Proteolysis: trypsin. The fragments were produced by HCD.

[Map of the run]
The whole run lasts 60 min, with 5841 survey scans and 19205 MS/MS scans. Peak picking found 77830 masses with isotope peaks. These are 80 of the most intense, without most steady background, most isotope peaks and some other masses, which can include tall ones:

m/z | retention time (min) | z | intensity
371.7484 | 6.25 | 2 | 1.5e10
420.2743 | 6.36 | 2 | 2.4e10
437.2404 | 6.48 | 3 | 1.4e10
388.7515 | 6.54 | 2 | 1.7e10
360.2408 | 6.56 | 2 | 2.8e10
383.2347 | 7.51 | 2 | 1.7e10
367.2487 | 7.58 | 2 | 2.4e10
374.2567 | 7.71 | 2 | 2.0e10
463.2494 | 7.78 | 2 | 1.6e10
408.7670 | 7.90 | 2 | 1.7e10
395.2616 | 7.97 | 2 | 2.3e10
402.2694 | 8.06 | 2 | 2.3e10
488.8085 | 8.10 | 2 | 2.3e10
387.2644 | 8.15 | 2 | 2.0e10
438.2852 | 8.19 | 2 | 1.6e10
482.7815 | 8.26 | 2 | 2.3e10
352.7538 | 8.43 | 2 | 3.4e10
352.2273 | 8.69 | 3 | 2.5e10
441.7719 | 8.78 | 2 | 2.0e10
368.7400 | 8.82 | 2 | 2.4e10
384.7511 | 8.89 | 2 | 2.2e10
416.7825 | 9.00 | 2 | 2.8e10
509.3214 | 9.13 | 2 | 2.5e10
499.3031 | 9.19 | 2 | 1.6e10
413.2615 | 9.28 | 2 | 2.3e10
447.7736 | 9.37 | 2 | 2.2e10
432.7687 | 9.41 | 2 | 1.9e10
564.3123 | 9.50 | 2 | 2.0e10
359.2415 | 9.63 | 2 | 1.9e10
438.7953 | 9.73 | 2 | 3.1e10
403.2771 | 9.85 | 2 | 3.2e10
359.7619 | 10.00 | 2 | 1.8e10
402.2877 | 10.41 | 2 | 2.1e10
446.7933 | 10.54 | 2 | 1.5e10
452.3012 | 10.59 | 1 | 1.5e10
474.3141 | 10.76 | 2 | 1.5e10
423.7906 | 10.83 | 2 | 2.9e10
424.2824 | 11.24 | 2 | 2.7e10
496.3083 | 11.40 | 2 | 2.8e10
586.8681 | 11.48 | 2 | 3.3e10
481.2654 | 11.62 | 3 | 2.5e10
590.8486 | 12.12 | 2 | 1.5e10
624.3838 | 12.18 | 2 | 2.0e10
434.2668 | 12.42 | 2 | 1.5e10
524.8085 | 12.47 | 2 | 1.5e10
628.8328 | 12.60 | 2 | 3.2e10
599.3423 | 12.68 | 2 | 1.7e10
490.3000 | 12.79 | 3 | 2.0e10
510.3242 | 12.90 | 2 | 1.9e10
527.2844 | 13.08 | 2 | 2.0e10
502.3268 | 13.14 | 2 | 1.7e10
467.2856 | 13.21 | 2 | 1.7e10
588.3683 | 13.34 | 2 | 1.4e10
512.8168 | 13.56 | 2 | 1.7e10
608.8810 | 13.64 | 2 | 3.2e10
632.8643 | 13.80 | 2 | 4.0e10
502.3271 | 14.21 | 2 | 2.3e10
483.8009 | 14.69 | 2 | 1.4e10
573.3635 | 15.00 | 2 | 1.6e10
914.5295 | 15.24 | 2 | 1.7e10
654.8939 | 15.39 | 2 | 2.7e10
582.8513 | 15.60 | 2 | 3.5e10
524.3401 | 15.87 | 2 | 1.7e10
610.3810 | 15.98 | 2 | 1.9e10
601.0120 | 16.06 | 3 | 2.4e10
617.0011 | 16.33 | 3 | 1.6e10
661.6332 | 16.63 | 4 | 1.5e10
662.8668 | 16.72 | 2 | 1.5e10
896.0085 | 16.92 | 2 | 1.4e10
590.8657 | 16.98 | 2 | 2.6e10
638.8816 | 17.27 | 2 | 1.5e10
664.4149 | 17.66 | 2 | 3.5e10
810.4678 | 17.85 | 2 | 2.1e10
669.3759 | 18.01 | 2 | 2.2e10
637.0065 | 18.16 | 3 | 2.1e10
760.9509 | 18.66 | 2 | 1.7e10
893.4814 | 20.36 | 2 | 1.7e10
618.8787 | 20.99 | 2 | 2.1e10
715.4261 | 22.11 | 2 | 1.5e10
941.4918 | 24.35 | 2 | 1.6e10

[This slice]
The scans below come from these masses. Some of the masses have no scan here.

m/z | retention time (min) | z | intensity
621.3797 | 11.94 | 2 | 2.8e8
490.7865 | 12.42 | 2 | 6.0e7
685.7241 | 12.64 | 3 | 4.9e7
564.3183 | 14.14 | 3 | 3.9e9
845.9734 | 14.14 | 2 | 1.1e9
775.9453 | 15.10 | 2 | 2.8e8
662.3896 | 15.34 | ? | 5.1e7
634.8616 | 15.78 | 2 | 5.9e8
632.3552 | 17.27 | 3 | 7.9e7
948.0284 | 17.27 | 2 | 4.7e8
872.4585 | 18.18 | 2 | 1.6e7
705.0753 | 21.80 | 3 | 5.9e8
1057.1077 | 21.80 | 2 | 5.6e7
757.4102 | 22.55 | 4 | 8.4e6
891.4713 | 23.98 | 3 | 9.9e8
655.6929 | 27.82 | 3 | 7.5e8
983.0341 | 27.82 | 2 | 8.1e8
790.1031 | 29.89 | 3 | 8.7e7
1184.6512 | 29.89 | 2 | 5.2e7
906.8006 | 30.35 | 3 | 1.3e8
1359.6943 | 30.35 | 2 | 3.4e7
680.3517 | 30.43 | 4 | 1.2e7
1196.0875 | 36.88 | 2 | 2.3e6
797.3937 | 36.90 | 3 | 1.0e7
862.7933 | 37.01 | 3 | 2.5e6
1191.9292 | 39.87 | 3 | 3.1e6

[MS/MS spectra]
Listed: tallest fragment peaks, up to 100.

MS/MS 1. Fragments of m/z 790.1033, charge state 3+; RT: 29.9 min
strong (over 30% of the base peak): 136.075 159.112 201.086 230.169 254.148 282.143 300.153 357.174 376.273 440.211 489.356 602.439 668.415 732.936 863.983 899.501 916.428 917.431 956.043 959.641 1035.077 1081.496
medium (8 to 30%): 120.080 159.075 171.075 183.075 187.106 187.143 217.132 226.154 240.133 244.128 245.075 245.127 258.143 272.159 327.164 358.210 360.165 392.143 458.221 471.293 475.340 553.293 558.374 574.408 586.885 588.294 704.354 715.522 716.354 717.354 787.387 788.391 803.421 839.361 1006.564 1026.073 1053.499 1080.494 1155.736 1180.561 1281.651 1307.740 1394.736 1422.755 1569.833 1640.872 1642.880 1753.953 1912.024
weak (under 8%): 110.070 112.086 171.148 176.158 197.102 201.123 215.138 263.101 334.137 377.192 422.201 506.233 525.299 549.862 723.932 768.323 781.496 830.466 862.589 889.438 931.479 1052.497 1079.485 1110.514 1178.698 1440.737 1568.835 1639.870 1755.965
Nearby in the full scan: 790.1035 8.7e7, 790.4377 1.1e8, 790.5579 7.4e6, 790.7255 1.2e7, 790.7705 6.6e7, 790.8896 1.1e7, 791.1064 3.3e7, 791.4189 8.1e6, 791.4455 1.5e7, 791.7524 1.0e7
Assignment: (+42.01)-ASVGTLAFDEYGRPFLIIK(+229.16) 99%
Matched peaks: 376.273 y1 | 489.356 y2 | 602.439 y3 | 715.522 y4 | 862.589 y5 | 959.641 y6 | 558.374 y7++ | 586.885 y8++ | 668.415 y9++ | 732.936 y10++ | 863.983 y12++ | 899.501 y13++ | 956.043 y14++ | 1006.564 y15++ | 1035.077 y16++ | 201.086 b2 | 300.153 b3 | 357.174 b4 | 458.221 b5 | 549.862 y7-NH3++ | 1155.736 y8-NH3 | 723.932 y10-H2O++ | 1026.073 y16-H2O++ | 183.075 b2-H2O | 282.143 b3-H2O | 440.211 b5-H2O | 553.293 b6-H2O | 931.479 b17-H2O++ | 272.159 a3 | 159.075 internal-GT | 159.112 internal-SV-CO | 187.106 internal-SV | 187.143 internal-TL-CO | 215.138 internal-TL | 217.132 internal-PF-CO | 240.133 internal-VGT-H2O | 244.128 internal-SVG | 245.075 internal-DE | 245.127 internal-PF | 258.143 internal-VGT | 263.101 internal-FD | 334.137 internal-AFD | 358.210 internal-PFL | 377.192 internal-YGR | 392.143 internal-FDE | 471.293 internal-PFLI | 506.233 internal-EYGR | 112.086 immonium R-NH3 | 120.080 immonium F | 136.075 immonium Y | 230.169 cleaved tag

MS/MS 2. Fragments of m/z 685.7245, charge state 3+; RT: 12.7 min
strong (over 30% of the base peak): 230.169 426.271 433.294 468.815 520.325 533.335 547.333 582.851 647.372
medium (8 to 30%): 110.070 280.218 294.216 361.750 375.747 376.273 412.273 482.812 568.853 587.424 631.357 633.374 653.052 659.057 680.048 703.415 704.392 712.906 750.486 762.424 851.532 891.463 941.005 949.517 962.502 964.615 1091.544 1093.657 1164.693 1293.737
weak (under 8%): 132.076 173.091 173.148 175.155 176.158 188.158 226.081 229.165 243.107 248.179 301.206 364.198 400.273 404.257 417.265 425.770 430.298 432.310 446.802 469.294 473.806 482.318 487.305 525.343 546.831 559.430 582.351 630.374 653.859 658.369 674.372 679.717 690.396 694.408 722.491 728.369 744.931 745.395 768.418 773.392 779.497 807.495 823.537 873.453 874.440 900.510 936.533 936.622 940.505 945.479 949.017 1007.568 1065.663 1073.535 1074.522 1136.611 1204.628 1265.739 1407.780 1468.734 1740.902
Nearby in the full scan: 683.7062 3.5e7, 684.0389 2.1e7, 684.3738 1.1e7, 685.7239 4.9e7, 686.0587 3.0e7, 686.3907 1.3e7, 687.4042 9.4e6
Assignment: (+229.16)-K(+229.16)YTIEAENQSGK(+229.16) 99%
Matched peaks: 376.273 y1 | 433.294 y2 | 520.325 y3 | 762.424 y5 | 891.463 y6 | 962.502 y7 | 1091.544 y8 | 1204.628 y9 | 1468.734 y11 | 587.424 b1 | 294.216 b1++ | 750.486 b2 | 375.747 b2++ | 851.532 b3 | 426.271 b3++ | 964.615 b4 | 482.812 b4++ | 1093.657 b5 | 547.333 b5++ | 1164.693 b6 | 582.851 b6++ | 1293.737 b7 | 647.372 b7++ | 1407.780 b8 | 704.392 b8++ | 768.418 b9++ | 630.374 y4-H2O | 631.357 y4-NH3 | 745.395 y5-NH3 | 873.453 y6-H2O | 874.440 y6-NH3 | 945.479 y7-NH3 | 1073.535 y8-H2O | 1074.522 y8-NH3 | 417.265 b3-H2O++ | 473.806 b4-H2O++ | 559.430 a1 | 722.491 a2 | 823.537 a3 | 936.622 a4 | 1065.663 a5 | 1265.739 a7 | 679.717 precursor-H2O+++ | 680.048 precursor-NH3+++ | 243.107 internal-NQ | 230.169 cleaved tag

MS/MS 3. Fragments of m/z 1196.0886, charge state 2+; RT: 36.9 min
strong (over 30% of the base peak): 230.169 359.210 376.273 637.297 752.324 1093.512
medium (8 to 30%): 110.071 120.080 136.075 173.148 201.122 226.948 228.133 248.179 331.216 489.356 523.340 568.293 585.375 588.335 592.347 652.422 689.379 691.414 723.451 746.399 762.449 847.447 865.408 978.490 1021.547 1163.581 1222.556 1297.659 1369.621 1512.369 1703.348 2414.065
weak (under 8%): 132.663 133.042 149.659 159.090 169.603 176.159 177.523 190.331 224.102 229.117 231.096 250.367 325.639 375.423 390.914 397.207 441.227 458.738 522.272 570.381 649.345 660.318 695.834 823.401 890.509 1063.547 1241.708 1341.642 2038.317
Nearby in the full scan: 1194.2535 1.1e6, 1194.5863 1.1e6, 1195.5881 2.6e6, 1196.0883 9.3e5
Assignment: (+229.16)-EYDDLLDEFMQAVTDK(+229.16) picked at isotope +1 99%
Matched peaks: 376.273 y1 | 592.347 y3 | 691.414 y4 | 762.449 y5 | 890.509 y6 | 1021.547 y7 | 1297.659 y9 | 359.210 b1 | 522.272 b2 | 637.297 b3 | 752.324 b4 | 865.408 b5 | 978.490 b6 | 1093.512 b7 | 1222.556 b8 | 1369.621 b9 | 331.216 a1 | 201.122 internal-VT | 229.117 internal-DL | 120.080 immonium F | 136.075 immonium Y | 230.169 cleaved tag

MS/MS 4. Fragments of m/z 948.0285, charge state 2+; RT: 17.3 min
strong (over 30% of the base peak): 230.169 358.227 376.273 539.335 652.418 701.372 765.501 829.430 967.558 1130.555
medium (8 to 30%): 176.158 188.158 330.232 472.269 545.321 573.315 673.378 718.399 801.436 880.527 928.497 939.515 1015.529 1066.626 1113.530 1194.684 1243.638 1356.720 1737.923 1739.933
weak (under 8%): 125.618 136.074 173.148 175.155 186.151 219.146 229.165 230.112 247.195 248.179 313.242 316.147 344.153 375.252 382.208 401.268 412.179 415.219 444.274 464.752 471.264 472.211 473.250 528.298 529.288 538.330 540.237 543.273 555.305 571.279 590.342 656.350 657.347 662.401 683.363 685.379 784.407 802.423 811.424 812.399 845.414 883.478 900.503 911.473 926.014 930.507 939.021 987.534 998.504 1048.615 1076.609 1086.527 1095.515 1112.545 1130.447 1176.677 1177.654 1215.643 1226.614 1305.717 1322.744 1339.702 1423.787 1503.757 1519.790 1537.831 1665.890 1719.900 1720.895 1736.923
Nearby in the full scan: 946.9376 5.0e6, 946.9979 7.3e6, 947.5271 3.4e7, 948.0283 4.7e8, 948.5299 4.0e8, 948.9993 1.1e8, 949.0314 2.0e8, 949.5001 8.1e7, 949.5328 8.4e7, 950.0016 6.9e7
Assignment: (+229.16)-QNTQQVSDILYK(+229.16) 99%
Matched peaks: 376.273 y1 | 539.335 y2 | 652.418 y3 | 765.501 y4 | 880.527 y5 | 967.558 y6 | 1066.626 y7 | 1194.684 y8 | 1322.744 y9 | 1423.787 y10 | 1537.831 y11 | 358.227 b1 | 472.269 b2 | 573.315 b3 | 701.372 b4 | 829.430 b5 | 928.497 b6 | 1015.529 b7 | 1130.555 b8 | 1243.638 b9 | 1356.720 b10 | 1519.790 b11 | 1048.615 y7-H2O | 1176.677 y8-H2O | 1177.654 y8-NH3 | 1305.717 y9-NH3 | 555.305 b3-H2O | 683.363 b4-H2O | 811.424 b5-H2O | 812.399 b5-NH3 | 911.473 b6-NH3 | 998.504 b7-NH3 | 1112.545 b8-H2O | 1113.530 b8-NH3 | 1226.614 b9-NH3 | 1339.702 b10-NH3 | 330.232 a1 | 444.274 a2 | 545.321 a3 | 673.378 a4 | 801.436 a5 | 900.503 a6 | 987.534 a7 | 1215.643 a9 | 939.021 precursor-H2O++ | 939.515 precursor-NH3++ | 230.112 internal-TQ | 316.147 internal-SDI | 344.153 internal-NTQ | 415.219 internal-VSDI | 472.211 internal-NTQQ | 136.074 immonium Y | 230.169 cleaved tag

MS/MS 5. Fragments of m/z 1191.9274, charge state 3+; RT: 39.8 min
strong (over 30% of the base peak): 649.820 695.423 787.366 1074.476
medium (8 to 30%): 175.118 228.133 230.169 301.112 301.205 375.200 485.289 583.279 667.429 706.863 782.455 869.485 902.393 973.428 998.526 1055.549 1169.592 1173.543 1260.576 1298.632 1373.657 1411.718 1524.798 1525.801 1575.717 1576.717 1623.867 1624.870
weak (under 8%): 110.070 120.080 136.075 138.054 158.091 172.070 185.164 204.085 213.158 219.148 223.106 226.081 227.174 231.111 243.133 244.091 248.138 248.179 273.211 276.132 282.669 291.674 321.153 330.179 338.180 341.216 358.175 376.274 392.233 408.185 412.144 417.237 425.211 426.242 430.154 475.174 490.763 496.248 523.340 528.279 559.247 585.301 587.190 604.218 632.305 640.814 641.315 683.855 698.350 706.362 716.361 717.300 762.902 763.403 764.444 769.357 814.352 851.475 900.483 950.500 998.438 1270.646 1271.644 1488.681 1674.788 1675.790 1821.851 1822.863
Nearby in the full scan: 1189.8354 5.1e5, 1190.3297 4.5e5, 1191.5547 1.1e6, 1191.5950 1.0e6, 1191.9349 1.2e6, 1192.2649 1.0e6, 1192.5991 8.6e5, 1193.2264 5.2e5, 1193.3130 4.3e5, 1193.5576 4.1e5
Assignment: (+229.16)-APSPISSEGNELLVQFVSDLSVTADGFSASYR picked at isotope +1 95%
Matched peaks: 175.118 y1 | 338.180 y2 | 425.211 y3 | 496.248 y4 | 583.279 y5 | 787.366 y7 | 902.393 y8 | 973.428 y9 | 1074.476 y10 | 1173.543 y11 | 1260.576 y12 | 1373.657 y13 | 1488.681 y14 | 1575.717 y15 | 1674.788 y16 | 1821.851 y17 | 301.205 b1 | 485.289 b3 | 695.423 b5 | 782.455 b6 | 869.485 b7 | 998.526 b8 | 1055.549 b9 | 1169.592 b10 | 1298.632 b11 | 1411.718 b12 | 1524.798 b13 | 1623.867 b14 | 158.091 y1-NH3 | 321.153 y2-NH3 | 408.185 y3-NH3 | 769.357 y7-H2O | 764.444 b6-H2O | 851.475 b7-H2O | 273.211 a1 | 667.429 a5 | 1270.646 a11 | 172.070 internal-GN | 185.164 internal-LV-CO | 213.158 internal-LV | 226.081 internal-NE-H2O | 227.174 internal-LL | 228.133 internal-VQ | 243.133 internal-EL | 244.091 internal-NE | 248.138 internal-QF-CO | 276.132 internal-QF | 301.112 internal-EGN | 341.216 internal-LVQ | 375.200 internal-VQF | 430.154 internal-EGNE | 120.080 immonium F | 136.075 immonium Y | 230.169 cleaved tag | 1271.644 a11 isotope | 1525.801 b13 isotope | 1576.717 y15 isotope | 1624.870 b14 isotope | 1675.790 y16 isotope | 1822.863 y17 isotope

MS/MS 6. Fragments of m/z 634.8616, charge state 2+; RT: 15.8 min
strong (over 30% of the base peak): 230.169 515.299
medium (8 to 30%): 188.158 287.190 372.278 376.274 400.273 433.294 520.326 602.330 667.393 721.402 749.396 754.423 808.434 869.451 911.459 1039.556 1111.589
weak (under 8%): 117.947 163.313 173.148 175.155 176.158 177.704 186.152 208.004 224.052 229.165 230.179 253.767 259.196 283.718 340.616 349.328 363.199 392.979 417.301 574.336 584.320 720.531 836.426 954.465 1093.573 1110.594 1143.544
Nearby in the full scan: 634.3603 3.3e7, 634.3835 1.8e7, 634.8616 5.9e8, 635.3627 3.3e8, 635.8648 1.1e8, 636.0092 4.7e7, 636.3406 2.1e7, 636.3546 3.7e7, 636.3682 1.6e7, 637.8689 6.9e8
Assignment: (+229.16)-GLDSFSGK(+229.16) 99%
Matched peaks: 376.274 y1 | 433.294 y2 | 520.326 y3 | 667.393 y4 | 754.423 y5 | 869.451 y6 | 287.190 b1 | 400.273 b2 | 515.299 b3 | 602.330 b4 | 749.396 b5 | 836.426 b6 | 584.320 b4-H2O | 259.196 a1 | 372.278 a2 | 574.336 a4 | 721.402 a5 | 808.434 a6 | 230.169 cleaved tag

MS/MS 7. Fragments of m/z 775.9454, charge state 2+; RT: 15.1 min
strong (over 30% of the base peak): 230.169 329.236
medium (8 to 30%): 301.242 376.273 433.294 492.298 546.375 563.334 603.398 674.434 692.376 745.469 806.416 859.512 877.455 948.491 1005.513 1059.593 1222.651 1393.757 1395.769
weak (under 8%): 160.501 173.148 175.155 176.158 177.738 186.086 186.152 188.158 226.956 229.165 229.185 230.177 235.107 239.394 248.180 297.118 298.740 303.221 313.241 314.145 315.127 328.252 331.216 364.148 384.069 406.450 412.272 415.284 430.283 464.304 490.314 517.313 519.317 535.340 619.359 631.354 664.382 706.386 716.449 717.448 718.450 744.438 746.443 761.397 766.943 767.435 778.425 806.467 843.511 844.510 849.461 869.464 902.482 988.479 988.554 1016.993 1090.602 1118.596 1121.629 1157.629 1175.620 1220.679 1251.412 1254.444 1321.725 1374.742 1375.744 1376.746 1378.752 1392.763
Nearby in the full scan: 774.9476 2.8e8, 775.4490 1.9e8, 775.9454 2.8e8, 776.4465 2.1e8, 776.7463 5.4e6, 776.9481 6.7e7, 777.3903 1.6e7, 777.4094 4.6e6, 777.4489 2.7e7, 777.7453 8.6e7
Assignment: (+229.16)-VYAENAAGIGK(+229.16) 99%
Matched peaks: 376.273 y1 | 433.294 y2 | 546.375 y3 | 603.398 y4 | 674.434 y5 | 745.469 y6 | 859.512 y7 | 988.554 y8 | 1059.593 y9 | 1222.651 y10 | 329.236 b1 | 492.298 b2 | 563.334 b3 | 692.376 b4 | 806.416 b5 | 877.455 b6 | 948.491 b7 | 1005.513 b8 | 1118.596 b9 | 1175.620 b10 | 415.284 y2-H2O | 988.479 b8-NH3 | 301.242 a1 | 464.304 a2 | 535.340 a3 | 664.382 a4 | 778.425 a5 | 849.461 a6 | 1090.602 a9 | 766.943 precursor-H2O++ | 767.435 precursor-NH3++ | 186.086 internal-NA | 235.107 internal-YA | 297.118 internal-AEN-H2O | 314.145 internal-NAAG | 315.127 internal-AEN | 364.148 internal-YAE | 230.169 cleaved tag

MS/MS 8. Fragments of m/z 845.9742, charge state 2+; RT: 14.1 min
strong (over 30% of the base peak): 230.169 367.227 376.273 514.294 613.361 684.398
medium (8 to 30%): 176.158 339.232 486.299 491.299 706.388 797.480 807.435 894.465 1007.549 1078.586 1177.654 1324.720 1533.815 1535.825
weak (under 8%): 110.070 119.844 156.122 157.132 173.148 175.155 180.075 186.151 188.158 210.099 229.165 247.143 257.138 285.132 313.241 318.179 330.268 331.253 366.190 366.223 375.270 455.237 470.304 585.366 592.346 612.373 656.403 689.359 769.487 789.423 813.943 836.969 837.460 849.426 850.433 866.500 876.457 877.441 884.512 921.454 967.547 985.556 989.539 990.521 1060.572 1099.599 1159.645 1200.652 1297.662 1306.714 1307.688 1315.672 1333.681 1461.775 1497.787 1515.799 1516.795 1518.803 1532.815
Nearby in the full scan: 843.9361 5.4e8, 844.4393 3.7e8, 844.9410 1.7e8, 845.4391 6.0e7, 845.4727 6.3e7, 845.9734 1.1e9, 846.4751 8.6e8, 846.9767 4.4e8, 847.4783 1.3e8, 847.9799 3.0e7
Assignment: (+229.16)-HFVALSTNTDK(+229.16) 99%
Matched peaks: 376.273 y1 | 491.299 y2 | 592.346 y3 | 706.388 y4 | 807.435 y5 | 894.465 y6 | 1007.549 y7 | 1078.586 y8 | 1177.654 y9 | 1324.720 y10 | 367.227 b1 | 514.294 b2 | 613.361 b3 | 684.398 b4 | 797.480 b5 | 884.512 b6 | 985.556 b7 | 1099.599 b8 | 1200.652 b9 | 1315.672 b10 | 689.359 y4-NH3 | 789.423 y5-H2O | 876.457 y6-H2O | 877.441 y6-NH3 | 989.539 y7-H2O | 990.521 y7-NH3 | 1060.572 y8-H2O | 1159.645 y9-H2O | 1306.714 y10-H2O | 1307.688 y10-NH3 | 866.500 b6-H2O | 967.547 b7-H2O | 1297.662 b10-H2O | 339.232 a1 | 486.299 a2 | 585.366 a3 | 656.403 a4 | 769.487 a5 | 836.969 precursor-H2O++ | 837.460 precursor-NH3++ | 247.143 internal-FV | 318.179 internal-FVA | 110.070 immonium H | 230.169 cleaved tag

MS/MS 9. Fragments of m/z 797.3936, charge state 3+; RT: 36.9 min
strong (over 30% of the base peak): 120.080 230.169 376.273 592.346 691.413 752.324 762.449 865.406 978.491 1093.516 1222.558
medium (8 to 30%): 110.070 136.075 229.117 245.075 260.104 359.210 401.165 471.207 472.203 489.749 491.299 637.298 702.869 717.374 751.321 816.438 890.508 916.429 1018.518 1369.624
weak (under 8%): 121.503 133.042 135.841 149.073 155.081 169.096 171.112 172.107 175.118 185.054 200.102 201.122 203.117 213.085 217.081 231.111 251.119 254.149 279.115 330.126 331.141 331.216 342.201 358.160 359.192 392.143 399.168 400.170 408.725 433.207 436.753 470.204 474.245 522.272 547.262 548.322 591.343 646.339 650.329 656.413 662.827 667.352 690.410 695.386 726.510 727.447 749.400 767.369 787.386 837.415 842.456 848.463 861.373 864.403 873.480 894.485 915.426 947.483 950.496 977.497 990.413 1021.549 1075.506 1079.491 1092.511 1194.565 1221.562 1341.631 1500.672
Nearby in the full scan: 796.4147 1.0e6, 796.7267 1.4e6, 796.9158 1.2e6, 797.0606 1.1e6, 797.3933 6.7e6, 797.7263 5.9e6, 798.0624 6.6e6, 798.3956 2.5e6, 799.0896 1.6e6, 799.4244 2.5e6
Assignment: (+229.16)-EYDDLLDEFMQAVTDK(+229.16) 99%
Matched peaks: 376.273 y1 | 491.299 y2 | 592.346 y3 | 691.413 y4 | 762.449 y5 | 890.508 y6 | 1021.549 y7 | 359.210 b1 | 522.272 b2 | 637.298 b3 | 752.324 b4 | 865.406 b5 | 978.491 b6 | 1093.516 b7 | 1222.558 b8 | 1369.624 b9 | 1500.672 b10 | 873.480 y6-NH3 | 436.753 y6-H2O++ | 1075.506 b7-H2O | 331.216 a1 | 837.415 a5 | 950.496 a6 | 1194.565 a8 | 1341.631 a9 | 171.112 internal-AV | 172.107 internal-QA-CO | 200.102 internal-QA | 201.122 internal-VT | 217.081 internal-TD | 229.117 internal-DL | 245.075 internal-DE | 251.119 internal-FM-CO | 260.104 internal-MQ | 279.115 internal-FM | 331.141 internal-MQA | 342.201 internal-DLL | 358.160 internal-LDE | 392.143 internal-DEF | 120.080 immonium F | 136.075 immonium Y | 230.169 cleaved tag

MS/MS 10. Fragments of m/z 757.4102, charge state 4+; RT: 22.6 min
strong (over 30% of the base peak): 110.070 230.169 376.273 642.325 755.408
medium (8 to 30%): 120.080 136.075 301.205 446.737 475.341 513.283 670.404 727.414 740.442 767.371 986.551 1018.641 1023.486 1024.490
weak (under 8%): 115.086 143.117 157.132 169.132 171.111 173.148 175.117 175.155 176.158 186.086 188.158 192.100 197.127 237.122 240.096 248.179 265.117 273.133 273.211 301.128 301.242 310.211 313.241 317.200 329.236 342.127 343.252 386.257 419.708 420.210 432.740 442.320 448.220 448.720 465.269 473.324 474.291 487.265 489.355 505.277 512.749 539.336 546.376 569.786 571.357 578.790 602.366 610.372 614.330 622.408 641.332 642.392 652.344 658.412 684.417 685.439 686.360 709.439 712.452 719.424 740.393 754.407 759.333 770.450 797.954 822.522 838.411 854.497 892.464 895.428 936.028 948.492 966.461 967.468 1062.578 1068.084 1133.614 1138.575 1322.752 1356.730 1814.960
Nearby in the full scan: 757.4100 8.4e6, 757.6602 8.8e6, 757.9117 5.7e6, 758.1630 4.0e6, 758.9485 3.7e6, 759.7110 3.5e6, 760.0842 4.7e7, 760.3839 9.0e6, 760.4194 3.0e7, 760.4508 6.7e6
Assignment: (+229.16)-APDELHYTYLDTFGRPVIVAYK(+229.16) 99%
Matched peaks: 376.273 y1 | 539.336 y2 | 610.372 y3 | 709.439 y4 | 822.522 y5 | 1018.641 y7 | 740.442 y11++ | 797.954 y12++ | 854.497 y13++ | 936.028 y14++ | 986.551 y15++ | 1068.084 y16++ | 301.205 b1 | 513.283 b3 | 642.325 b4 | 755.408 b5 | 892.464 b6 | 446.737 b6++ | 578.790 b8++ | 569.786 b8-H2O++ | 273.211 a1 | 614.330 a4 | 727.414 a5 | 143.117 internal-VA-CO | 169.132 internal-PV-CO | 171.111 internal-VA | 197.127 internal-PV | 237.122 internal-YT-CO | 265.117 internal-YT | 273.133 internal-HY-CO | 301.128 internal-HY | 310.211 internal-PVI | 342.127 internal-PDE | 110.070 immonium H | 120.080 immonium F | 136.075 immonium Y | 230.169 cleaved tag

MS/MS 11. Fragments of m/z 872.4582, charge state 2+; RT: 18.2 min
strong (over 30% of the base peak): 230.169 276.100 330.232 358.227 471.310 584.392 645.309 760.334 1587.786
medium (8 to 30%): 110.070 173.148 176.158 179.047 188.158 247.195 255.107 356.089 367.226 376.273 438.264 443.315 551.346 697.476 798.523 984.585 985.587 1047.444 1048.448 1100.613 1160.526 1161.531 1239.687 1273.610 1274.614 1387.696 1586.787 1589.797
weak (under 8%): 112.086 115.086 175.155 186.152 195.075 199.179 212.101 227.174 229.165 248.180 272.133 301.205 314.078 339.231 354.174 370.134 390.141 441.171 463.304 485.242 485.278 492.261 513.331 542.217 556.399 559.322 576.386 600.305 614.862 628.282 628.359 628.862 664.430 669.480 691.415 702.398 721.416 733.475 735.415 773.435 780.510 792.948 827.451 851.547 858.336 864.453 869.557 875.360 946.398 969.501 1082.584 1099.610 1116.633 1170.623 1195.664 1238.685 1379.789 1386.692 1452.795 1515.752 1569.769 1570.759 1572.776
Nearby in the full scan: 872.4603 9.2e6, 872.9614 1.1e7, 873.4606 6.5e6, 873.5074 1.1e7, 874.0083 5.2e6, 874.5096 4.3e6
Assignment: (+229.16)-QLLLTADDRVNPC(+57.02) 99%
Matched peaks: 179.047 y1 | 276.100 y2 | 390.141 y3 | 645.309 y5 | 760.334 y6 | 875.360 y7 | 946.398 y8 | 1047.444 y9 | 1160.526 y10 | 1273.610 y11 | 1386.692 y12 | 358.227 b1 | 471.310 b2 | 584.392 b3 | 697.476 b4 | 798.523 b5 | 869.557 b6 | 984.585 b7 | 1099.610 b8 | 628.359 b9++ | 628.282 y5-NH3 | 858.336 y7-NH3 | 780.510 b5-H2O | 851.547 b6-H2O | 1082.584 b8-NH3 | 1238.685 b9-NH3 | 330.232 a1 | 443.315 a2 | 556.399 a3 | 669.480 a4 | 199.179 internal-LL-CO | 212.101 internal-NP | 227.174 internal-LL | 272.133 internal-DR | 485.242 internal-DRVN | 112.086 immonium R-NH3 | 230.169 cleaved tag | 628.862 b9++ isotope | 985.587 b7 isotope | 1048.448 y9 isotope | 1100.613 b8 isotope

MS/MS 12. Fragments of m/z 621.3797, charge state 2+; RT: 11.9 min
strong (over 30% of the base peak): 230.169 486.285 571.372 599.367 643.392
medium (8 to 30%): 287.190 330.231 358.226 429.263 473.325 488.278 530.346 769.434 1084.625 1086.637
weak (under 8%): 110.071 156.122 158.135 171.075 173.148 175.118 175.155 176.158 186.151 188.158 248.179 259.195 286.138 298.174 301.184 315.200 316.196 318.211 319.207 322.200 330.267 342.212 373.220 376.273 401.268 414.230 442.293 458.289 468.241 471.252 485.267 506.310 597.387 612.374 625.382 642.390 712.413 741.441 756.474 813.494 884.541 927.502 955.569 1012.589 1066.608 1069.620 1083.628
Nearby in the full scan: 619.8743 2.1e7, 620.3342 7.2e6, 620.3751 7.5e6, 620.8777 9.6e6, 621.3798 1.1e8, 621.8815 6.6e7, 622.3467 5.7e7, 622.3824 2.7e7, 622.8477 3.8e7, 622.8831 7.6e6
Assignment: (+229.16)-GAPGVTGPK(+229.16) 75%
Matched peaks: 376.273 y1 | 473.325 y2 | 530.346 y3 | 316.196 y4++ | 884.541 y7 | 955.569 y8 | 287.190 b1 | 358.226 b2 | 712.413 b6 | 769.434 b7 | 259.195 a1 | 330.231 a2 | 741.441 a7 | 612.374 precursor-H2O++ | 230.169 cleaved tag

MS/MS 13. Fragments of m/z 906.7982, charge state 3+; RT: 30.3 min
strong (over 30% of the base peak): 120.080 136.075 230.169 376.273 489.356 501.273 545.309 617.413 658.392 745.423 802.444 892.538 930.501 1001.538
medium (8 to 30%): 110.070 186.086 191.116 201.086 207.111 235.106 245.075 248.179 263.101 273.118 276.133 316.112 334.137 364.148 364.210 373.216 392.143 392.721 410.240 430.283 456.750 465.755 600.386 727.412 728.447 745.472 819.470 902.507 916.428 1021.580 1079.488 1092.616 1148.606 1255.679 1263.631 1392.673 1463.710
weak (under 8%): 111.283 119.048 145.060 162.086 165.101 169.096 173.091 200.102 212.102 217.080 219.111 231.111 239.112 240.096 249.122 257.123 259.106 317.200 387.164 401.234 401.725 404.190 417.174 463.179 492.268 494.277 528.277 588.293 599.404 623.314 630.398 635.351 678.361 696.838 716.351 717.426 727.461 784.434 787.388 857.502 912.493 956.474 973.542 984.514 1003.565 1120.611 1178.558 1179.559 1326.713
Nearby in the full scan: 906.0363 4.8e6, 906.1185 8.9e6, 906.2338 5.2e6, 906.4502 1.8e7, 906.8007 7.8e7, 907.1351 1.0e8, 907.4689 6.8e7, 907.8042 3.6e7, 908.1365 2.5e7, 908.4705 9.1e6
Assignment: (+229.16)-SLDLSGQAFDEAYAEFQQLK(+229.16) 99%
Matched peaks: 376.273 y1 | 489.356 y2 | 617.413 y3 | 745.472 y4 | 892.538 y5 | 1021.580 y6 | 1092.616 y7 | 1255.679 y8 | 1326.713 y9 | 317.200 b1 | 430.283 b2 | 545.309 b3 | 658.392 b4 | 745.423 b5 | 802.444 b6 | 930.501 b7 | 1001.538 b8 | 1148.606 b9 | 1263.631 b10 | 1392.673 b11 | 1463.710 b12 | 599.404 y3-H2O | 600.386 y3-NH3 | 727.461 y4-H2O | 728.447 y4-NH3 | 1003.565 y6-H2O | 727.412 b5-H2O | 784.434 b6-H2O | 912.493 b7-H2O | 984.514 b8-NH3 | 630.398 a4 | 717.426 a5 | 902.507 a7 | 973.542 a8 | 1120.611 a9 | 145.060 internal-SG | 173.091 internal-EA-CO | 186.086 internal-GQ | 191.116 internal-AF-CO | 200.102 internal-QA | 201.086 internal-EA | 207.111 internal-AY-CO | 217.080 internal-DE-CO | 219.111 internal-AF | 235.106 internal-AY | 245.075 internal-DE | 257.123 internal-QQ | 263.101 internal-FD | 273.118 internal-SGQ | 276.133 internal-FQ | 316.112 internal-DEA | 334.137 internal-AFD | 364.148 internal-EAY | 392.143 internal-FDE | 404.190 internal-FQQ | 463.179 internal-AFDE | 120.080 immonium F | 136.075 immonium Y | 230.169 cleaved tag

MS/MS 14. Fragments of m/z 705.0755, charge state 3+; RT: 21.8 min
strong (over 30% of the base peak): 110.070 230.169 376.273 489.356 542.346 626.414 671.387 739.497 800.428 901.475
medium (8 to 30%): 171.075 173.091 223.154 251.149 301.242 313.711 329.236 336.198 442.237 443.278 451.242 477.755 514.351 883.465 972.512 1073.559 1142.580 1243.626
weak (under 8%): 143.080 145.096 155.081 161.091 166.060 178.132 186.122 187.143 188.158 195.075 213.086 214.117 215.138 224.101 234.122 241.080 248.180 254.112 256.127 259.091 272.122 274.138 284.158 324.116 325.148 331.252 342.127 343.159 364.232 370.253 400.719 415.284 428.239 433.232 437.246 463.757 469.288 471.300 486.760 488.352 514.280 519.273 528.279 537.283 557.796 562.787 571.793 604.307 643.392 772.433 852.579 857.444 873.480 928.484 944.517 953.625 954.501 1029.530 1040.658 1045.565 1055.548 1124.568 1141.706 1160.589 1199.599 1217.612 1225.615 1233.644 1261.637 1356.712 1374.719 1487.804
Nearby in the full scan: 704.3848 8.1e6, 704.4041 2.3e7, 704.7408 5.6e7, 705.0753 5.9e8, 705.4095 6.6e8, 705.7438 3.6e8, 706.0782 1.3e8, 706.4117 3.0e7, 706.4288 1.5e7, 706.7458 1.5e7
Assignment: (+229.16)-VNVEETATSTILHIK(+229.16) 99%
Matched peaks: 376.273 y1 | 489.356 y2 | 626.414 y3 | 313.711 y3++ | 739.497 y4 | 370.253 y4++ | 852.579 y5 | 953.625 y6 | 1040.658 y7 | 1141.706 y8 | 329.236 b1 | 443.278 b2 | 542.346 b3 | 671.387 b4 | 800.428 b5 | 901.475 b6 | 972.512 b7 | 1073.559 b8 | 1160.589 b9 | 1261.637 b10 | 1374.719 b11 | 1487.804 b12 | 883.465 b6-H2O | 954.501 b7-H2O | 1055.548 b8-H2O | 1142.580 b9-H2O | 1243.626 b10-H2O | 1356.712 b11-H2O | 301.242 a1 | 415.284 a2 | 514.351 a3 | 643.392 a4 | 772.433 a5 | 873.480 a6 | 944.517 a7 | 1045.565 a8 | 1233.644 a10 | 145.096 internal-TA-CO | 155.081 internal-TA-H2O | 173.091 internal-TA | 186.122 internal-NV-CO | 187.143 internal-TI-CO | 214.117 internal-NV | 215.138 internal-TI | 223.154 internal-LH-CO | 241.080 internal-EE-H2O | 251.149 internal-LH | 256.127 internal-TAT-H2O | 259.091 internal-EE | 274.138 internal-TAT | 325.148 internal-NVE-H2O | 343.159 internal-NVE | 364.232 internal-ILH | 110.070 immonium H | 230.169 cleaved tag

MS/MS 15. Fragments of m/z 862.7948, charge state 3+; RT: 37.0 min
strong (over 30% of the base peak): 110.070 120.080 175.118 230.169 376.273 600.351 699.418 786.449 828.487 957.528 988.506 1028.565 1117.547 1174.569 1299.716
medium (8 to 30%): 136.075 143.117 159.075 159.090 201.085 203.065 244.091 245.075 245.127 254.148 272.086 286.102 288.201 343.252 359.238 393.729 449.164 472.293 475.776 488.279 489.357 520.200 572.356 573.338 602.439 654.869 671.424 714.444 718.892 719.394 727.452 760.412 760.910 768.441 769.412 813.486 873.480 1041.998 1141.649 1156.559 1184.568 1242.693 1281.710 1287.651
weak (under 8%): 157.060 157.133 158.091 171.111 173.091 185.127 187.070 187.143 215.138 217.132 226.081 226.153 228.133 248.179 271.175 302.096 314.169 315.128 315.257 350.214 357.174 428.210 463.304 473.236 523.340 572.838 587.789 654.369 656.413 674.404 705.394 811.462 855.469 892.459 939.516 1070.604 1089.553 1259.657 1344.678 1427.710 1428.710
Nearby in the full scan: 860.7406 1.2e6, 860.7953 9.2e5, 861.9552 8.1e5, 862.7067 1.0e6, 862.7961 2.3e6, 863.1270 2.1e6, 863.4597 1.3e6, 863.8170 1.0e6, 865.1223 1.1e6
Assignment: (+229.16)-LEQVSSDEGIGTLAENLLEALR 99%
Matched peaks: 175.118 y1 | 288.201 y2 | 359.238 y3 | 488.279 y4 | 714.444 y6 | 828.487 y7 | 957.528 y8 | 1028.565 y9 | 1141.649 y10 | 1242.693 y11 | 1299.716 y12 | 343.252 b1 | 472.293 b2 | 600.351 b3 | 699.418 b4 | 786.449 b5 | 873.480 b6 | 988.506 b7 | 1117.547 b8 | 1174.569 b9 | 1287.651 b10 | 1344.678 b11 | 158.091 y1-NH3 | 271.175 y2-NH3 | 811.462 y7-NH3 | 939.516 y8-H2O | 1281.710 y12-H2O | 768.441 b5-H2O | 855.469 b6-H2O | 1156.559 b9-H2O | 1427.710 b12-H2O | 315.257 a1 | 572.356 a3 | 671.424 a4 | 1089.553 a8 | 1259.657 a10 | 143.117 internal-GI-CO | 157.133 internal-LA-CO | 159.075 internal-GT | 171.111 internal-GI | 173.091 internal-AE-CO | 185.127 internal-LA | 187.070 internal-EG | 187.143 internal-TL-CO | 201.085 internal-AE | 203.065 internal-SD | 215.138 internal-TL | 226.081 internal-EN-H2O | 228.133 internal-QV | 244.091 internal-EN | 245.075 internal-DE | 302.096 internal-DEG | 314.169 internal-LAE | 315.128 internal-AEN | 357.174 internal-EQV | 428.210 internal-LAEN | 230.169 cleaved tag | 1428.710 b12-H2O isotope

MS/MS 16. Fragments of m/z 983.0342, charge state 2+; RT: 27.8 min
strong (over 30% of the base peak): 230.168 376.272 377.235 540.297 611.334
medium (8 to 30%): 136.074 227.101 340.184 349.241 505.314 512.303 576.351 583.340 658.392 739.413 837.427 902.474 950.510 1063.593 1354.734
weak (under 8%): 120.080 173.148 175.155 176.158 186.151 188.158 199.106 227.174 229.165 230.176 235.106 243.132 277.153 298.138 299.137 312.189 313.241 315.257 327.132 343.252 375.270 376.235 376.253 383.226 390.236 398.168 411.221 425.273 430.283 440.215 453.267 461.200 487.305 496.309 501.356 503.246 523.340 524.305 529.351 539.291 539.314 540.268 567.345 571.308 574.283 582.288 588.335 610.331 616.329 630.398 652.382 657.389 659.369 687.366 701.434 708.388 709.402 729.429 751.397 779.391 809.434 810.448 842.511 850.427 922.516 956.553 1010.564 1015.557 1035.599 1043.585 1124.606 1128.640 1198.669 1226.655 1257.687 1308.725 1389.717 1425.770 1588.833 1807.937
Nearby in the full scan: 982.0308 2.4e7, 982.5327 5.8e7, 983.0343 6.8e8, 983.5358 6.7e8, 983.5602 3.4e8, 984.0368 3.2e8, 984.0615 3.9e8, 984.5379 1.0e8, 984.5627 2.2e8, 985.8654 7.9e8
Assignment: (+229.16)-FYAPELLYYAEK(+229.16) 99%
Matched peaks: 376.272 y1 | 505.314 y2 | 576.351 y3 | 739.413 y4 | 902.474 y5 | 1015.557 y6 | 1128.640 y7 | 1257.687 y8 | 1354.734 y9 | 1425.770 y10 | 1588.833 y11 | 377.235 b1 | 540.297 b2 | 611.334 b3 | 708.388 b4 | 837.427 b5 | 950.510 b6 | 1063.593 b7 | 1226.655 b8 | 1389.717 b9 | 487.305 y2-H2O | 349.241 a1 | 512.303 a2 | 583.340 a3 | 809.434 a5 | 922.516 a6 | 1035.599 a7 | 1198.669 a8 | 199.106 internal-PE-CO | 227.101 internal-PE | 227.174 internal-LL | 235.106 internal-YA | 243.132 internal-EL | 277.153 internal-LY | 298.138 internal-APE | 299.137 internal-YY-CO | 327.132 internal-YY | 340.184 internal-PEL | 390.236 internal-LLY | 398.168 internal-YYA | 411.221 internal-APEL | 440.215 internal-LYY | 453.267 internal-PELL | 461.200 internal-YAPE | 616.329 internal-PELLY | 779.391 internal-PELLYY | 120.080 immonium F | 136.074 immonium Y | 230.168 cleaved tag

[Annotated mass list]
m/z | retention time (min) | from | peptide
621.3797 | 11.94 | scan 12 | (+229.16)-GAPGVTGPK(+229.16) (uncertain)
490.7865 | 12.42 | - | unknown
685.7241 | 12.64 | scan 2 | (+229.16)-K(+229.16)YTIEAENQSGK(+229.16)
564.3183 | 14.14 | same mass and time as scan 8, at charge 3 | (+229.16)-HFVALSTNTDK(+229.16)
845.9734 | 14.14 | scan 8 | (+229.16)-HFVALSTNTDK(+229.16)
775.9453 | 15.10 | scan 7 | (+229.16)-VYAENAAGIGK(+229.16)
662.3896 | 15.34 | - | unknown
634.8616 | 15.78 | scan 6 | (+229.16)-GLDSFSGK(+229.16)
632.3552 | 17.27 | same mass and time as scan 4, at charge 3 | (+229.16)-QNTQQVSDILYK(+229.16)
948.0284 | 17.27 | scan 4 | (+229.16)-QNTQQVSDILYK(+229.16)
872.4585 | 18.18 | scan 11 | (+229.16)-QLLLTADDRVNPC(+57.02)
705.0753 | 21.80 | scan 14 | (+229.16)-VNVEETATSTILHIK(+229.16)
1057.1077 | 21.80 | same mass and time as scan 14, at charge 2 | (+229.16)-VNVEETATSTILHIK(+229.16)
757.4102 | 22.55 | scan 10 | (+229.16)-APDELHYTYLDTFGRPVIVAYK(+229.16)
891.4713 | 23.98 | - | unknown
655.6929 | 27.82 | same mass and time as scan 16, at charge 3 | (+229.16)-FYAPELLYYAEK(+229.16)
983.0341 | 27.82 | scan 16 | (+229.16)-FYAPELLYYAEK(+229.16)
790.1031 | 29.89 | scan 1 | (+42.01)-ASVGTLAFDEYGRPFLIIK(+229.16)
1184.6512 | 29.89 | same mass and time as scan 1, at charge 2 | (+42.01)-ASVGTLAFDEYGRPFLIIK(+229.16)
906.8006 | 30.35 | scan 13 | (+229.16)-SLDLSGQAFDEAYAEFQQLK(+229.16)
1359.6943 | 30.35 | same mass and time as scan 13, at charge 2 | (+229.16)-SLDLSGQAFDEAYAEFQQLK(+229.16)
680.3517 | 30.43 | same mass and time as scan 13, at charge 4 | (+229.16)-SLDLSGQAFDEAYAEFQQLK(+229.16)
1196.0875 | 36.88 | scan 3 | (+229.16)-EYDDLLDEFMQAVTDK(+229.16) picked at isotope +1
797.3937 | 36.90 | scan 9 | (+229.16)-EYDDLLDEFMQAVTDK(+229.16)
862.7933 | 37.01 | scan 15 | (+229.16)-LEQVSSDEGIGTLAENLLEALR
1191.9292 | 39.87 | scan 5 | (+229.16)-APSPISSEGNELLVQFVSDLSVTADGFSASYR picked at isotope +1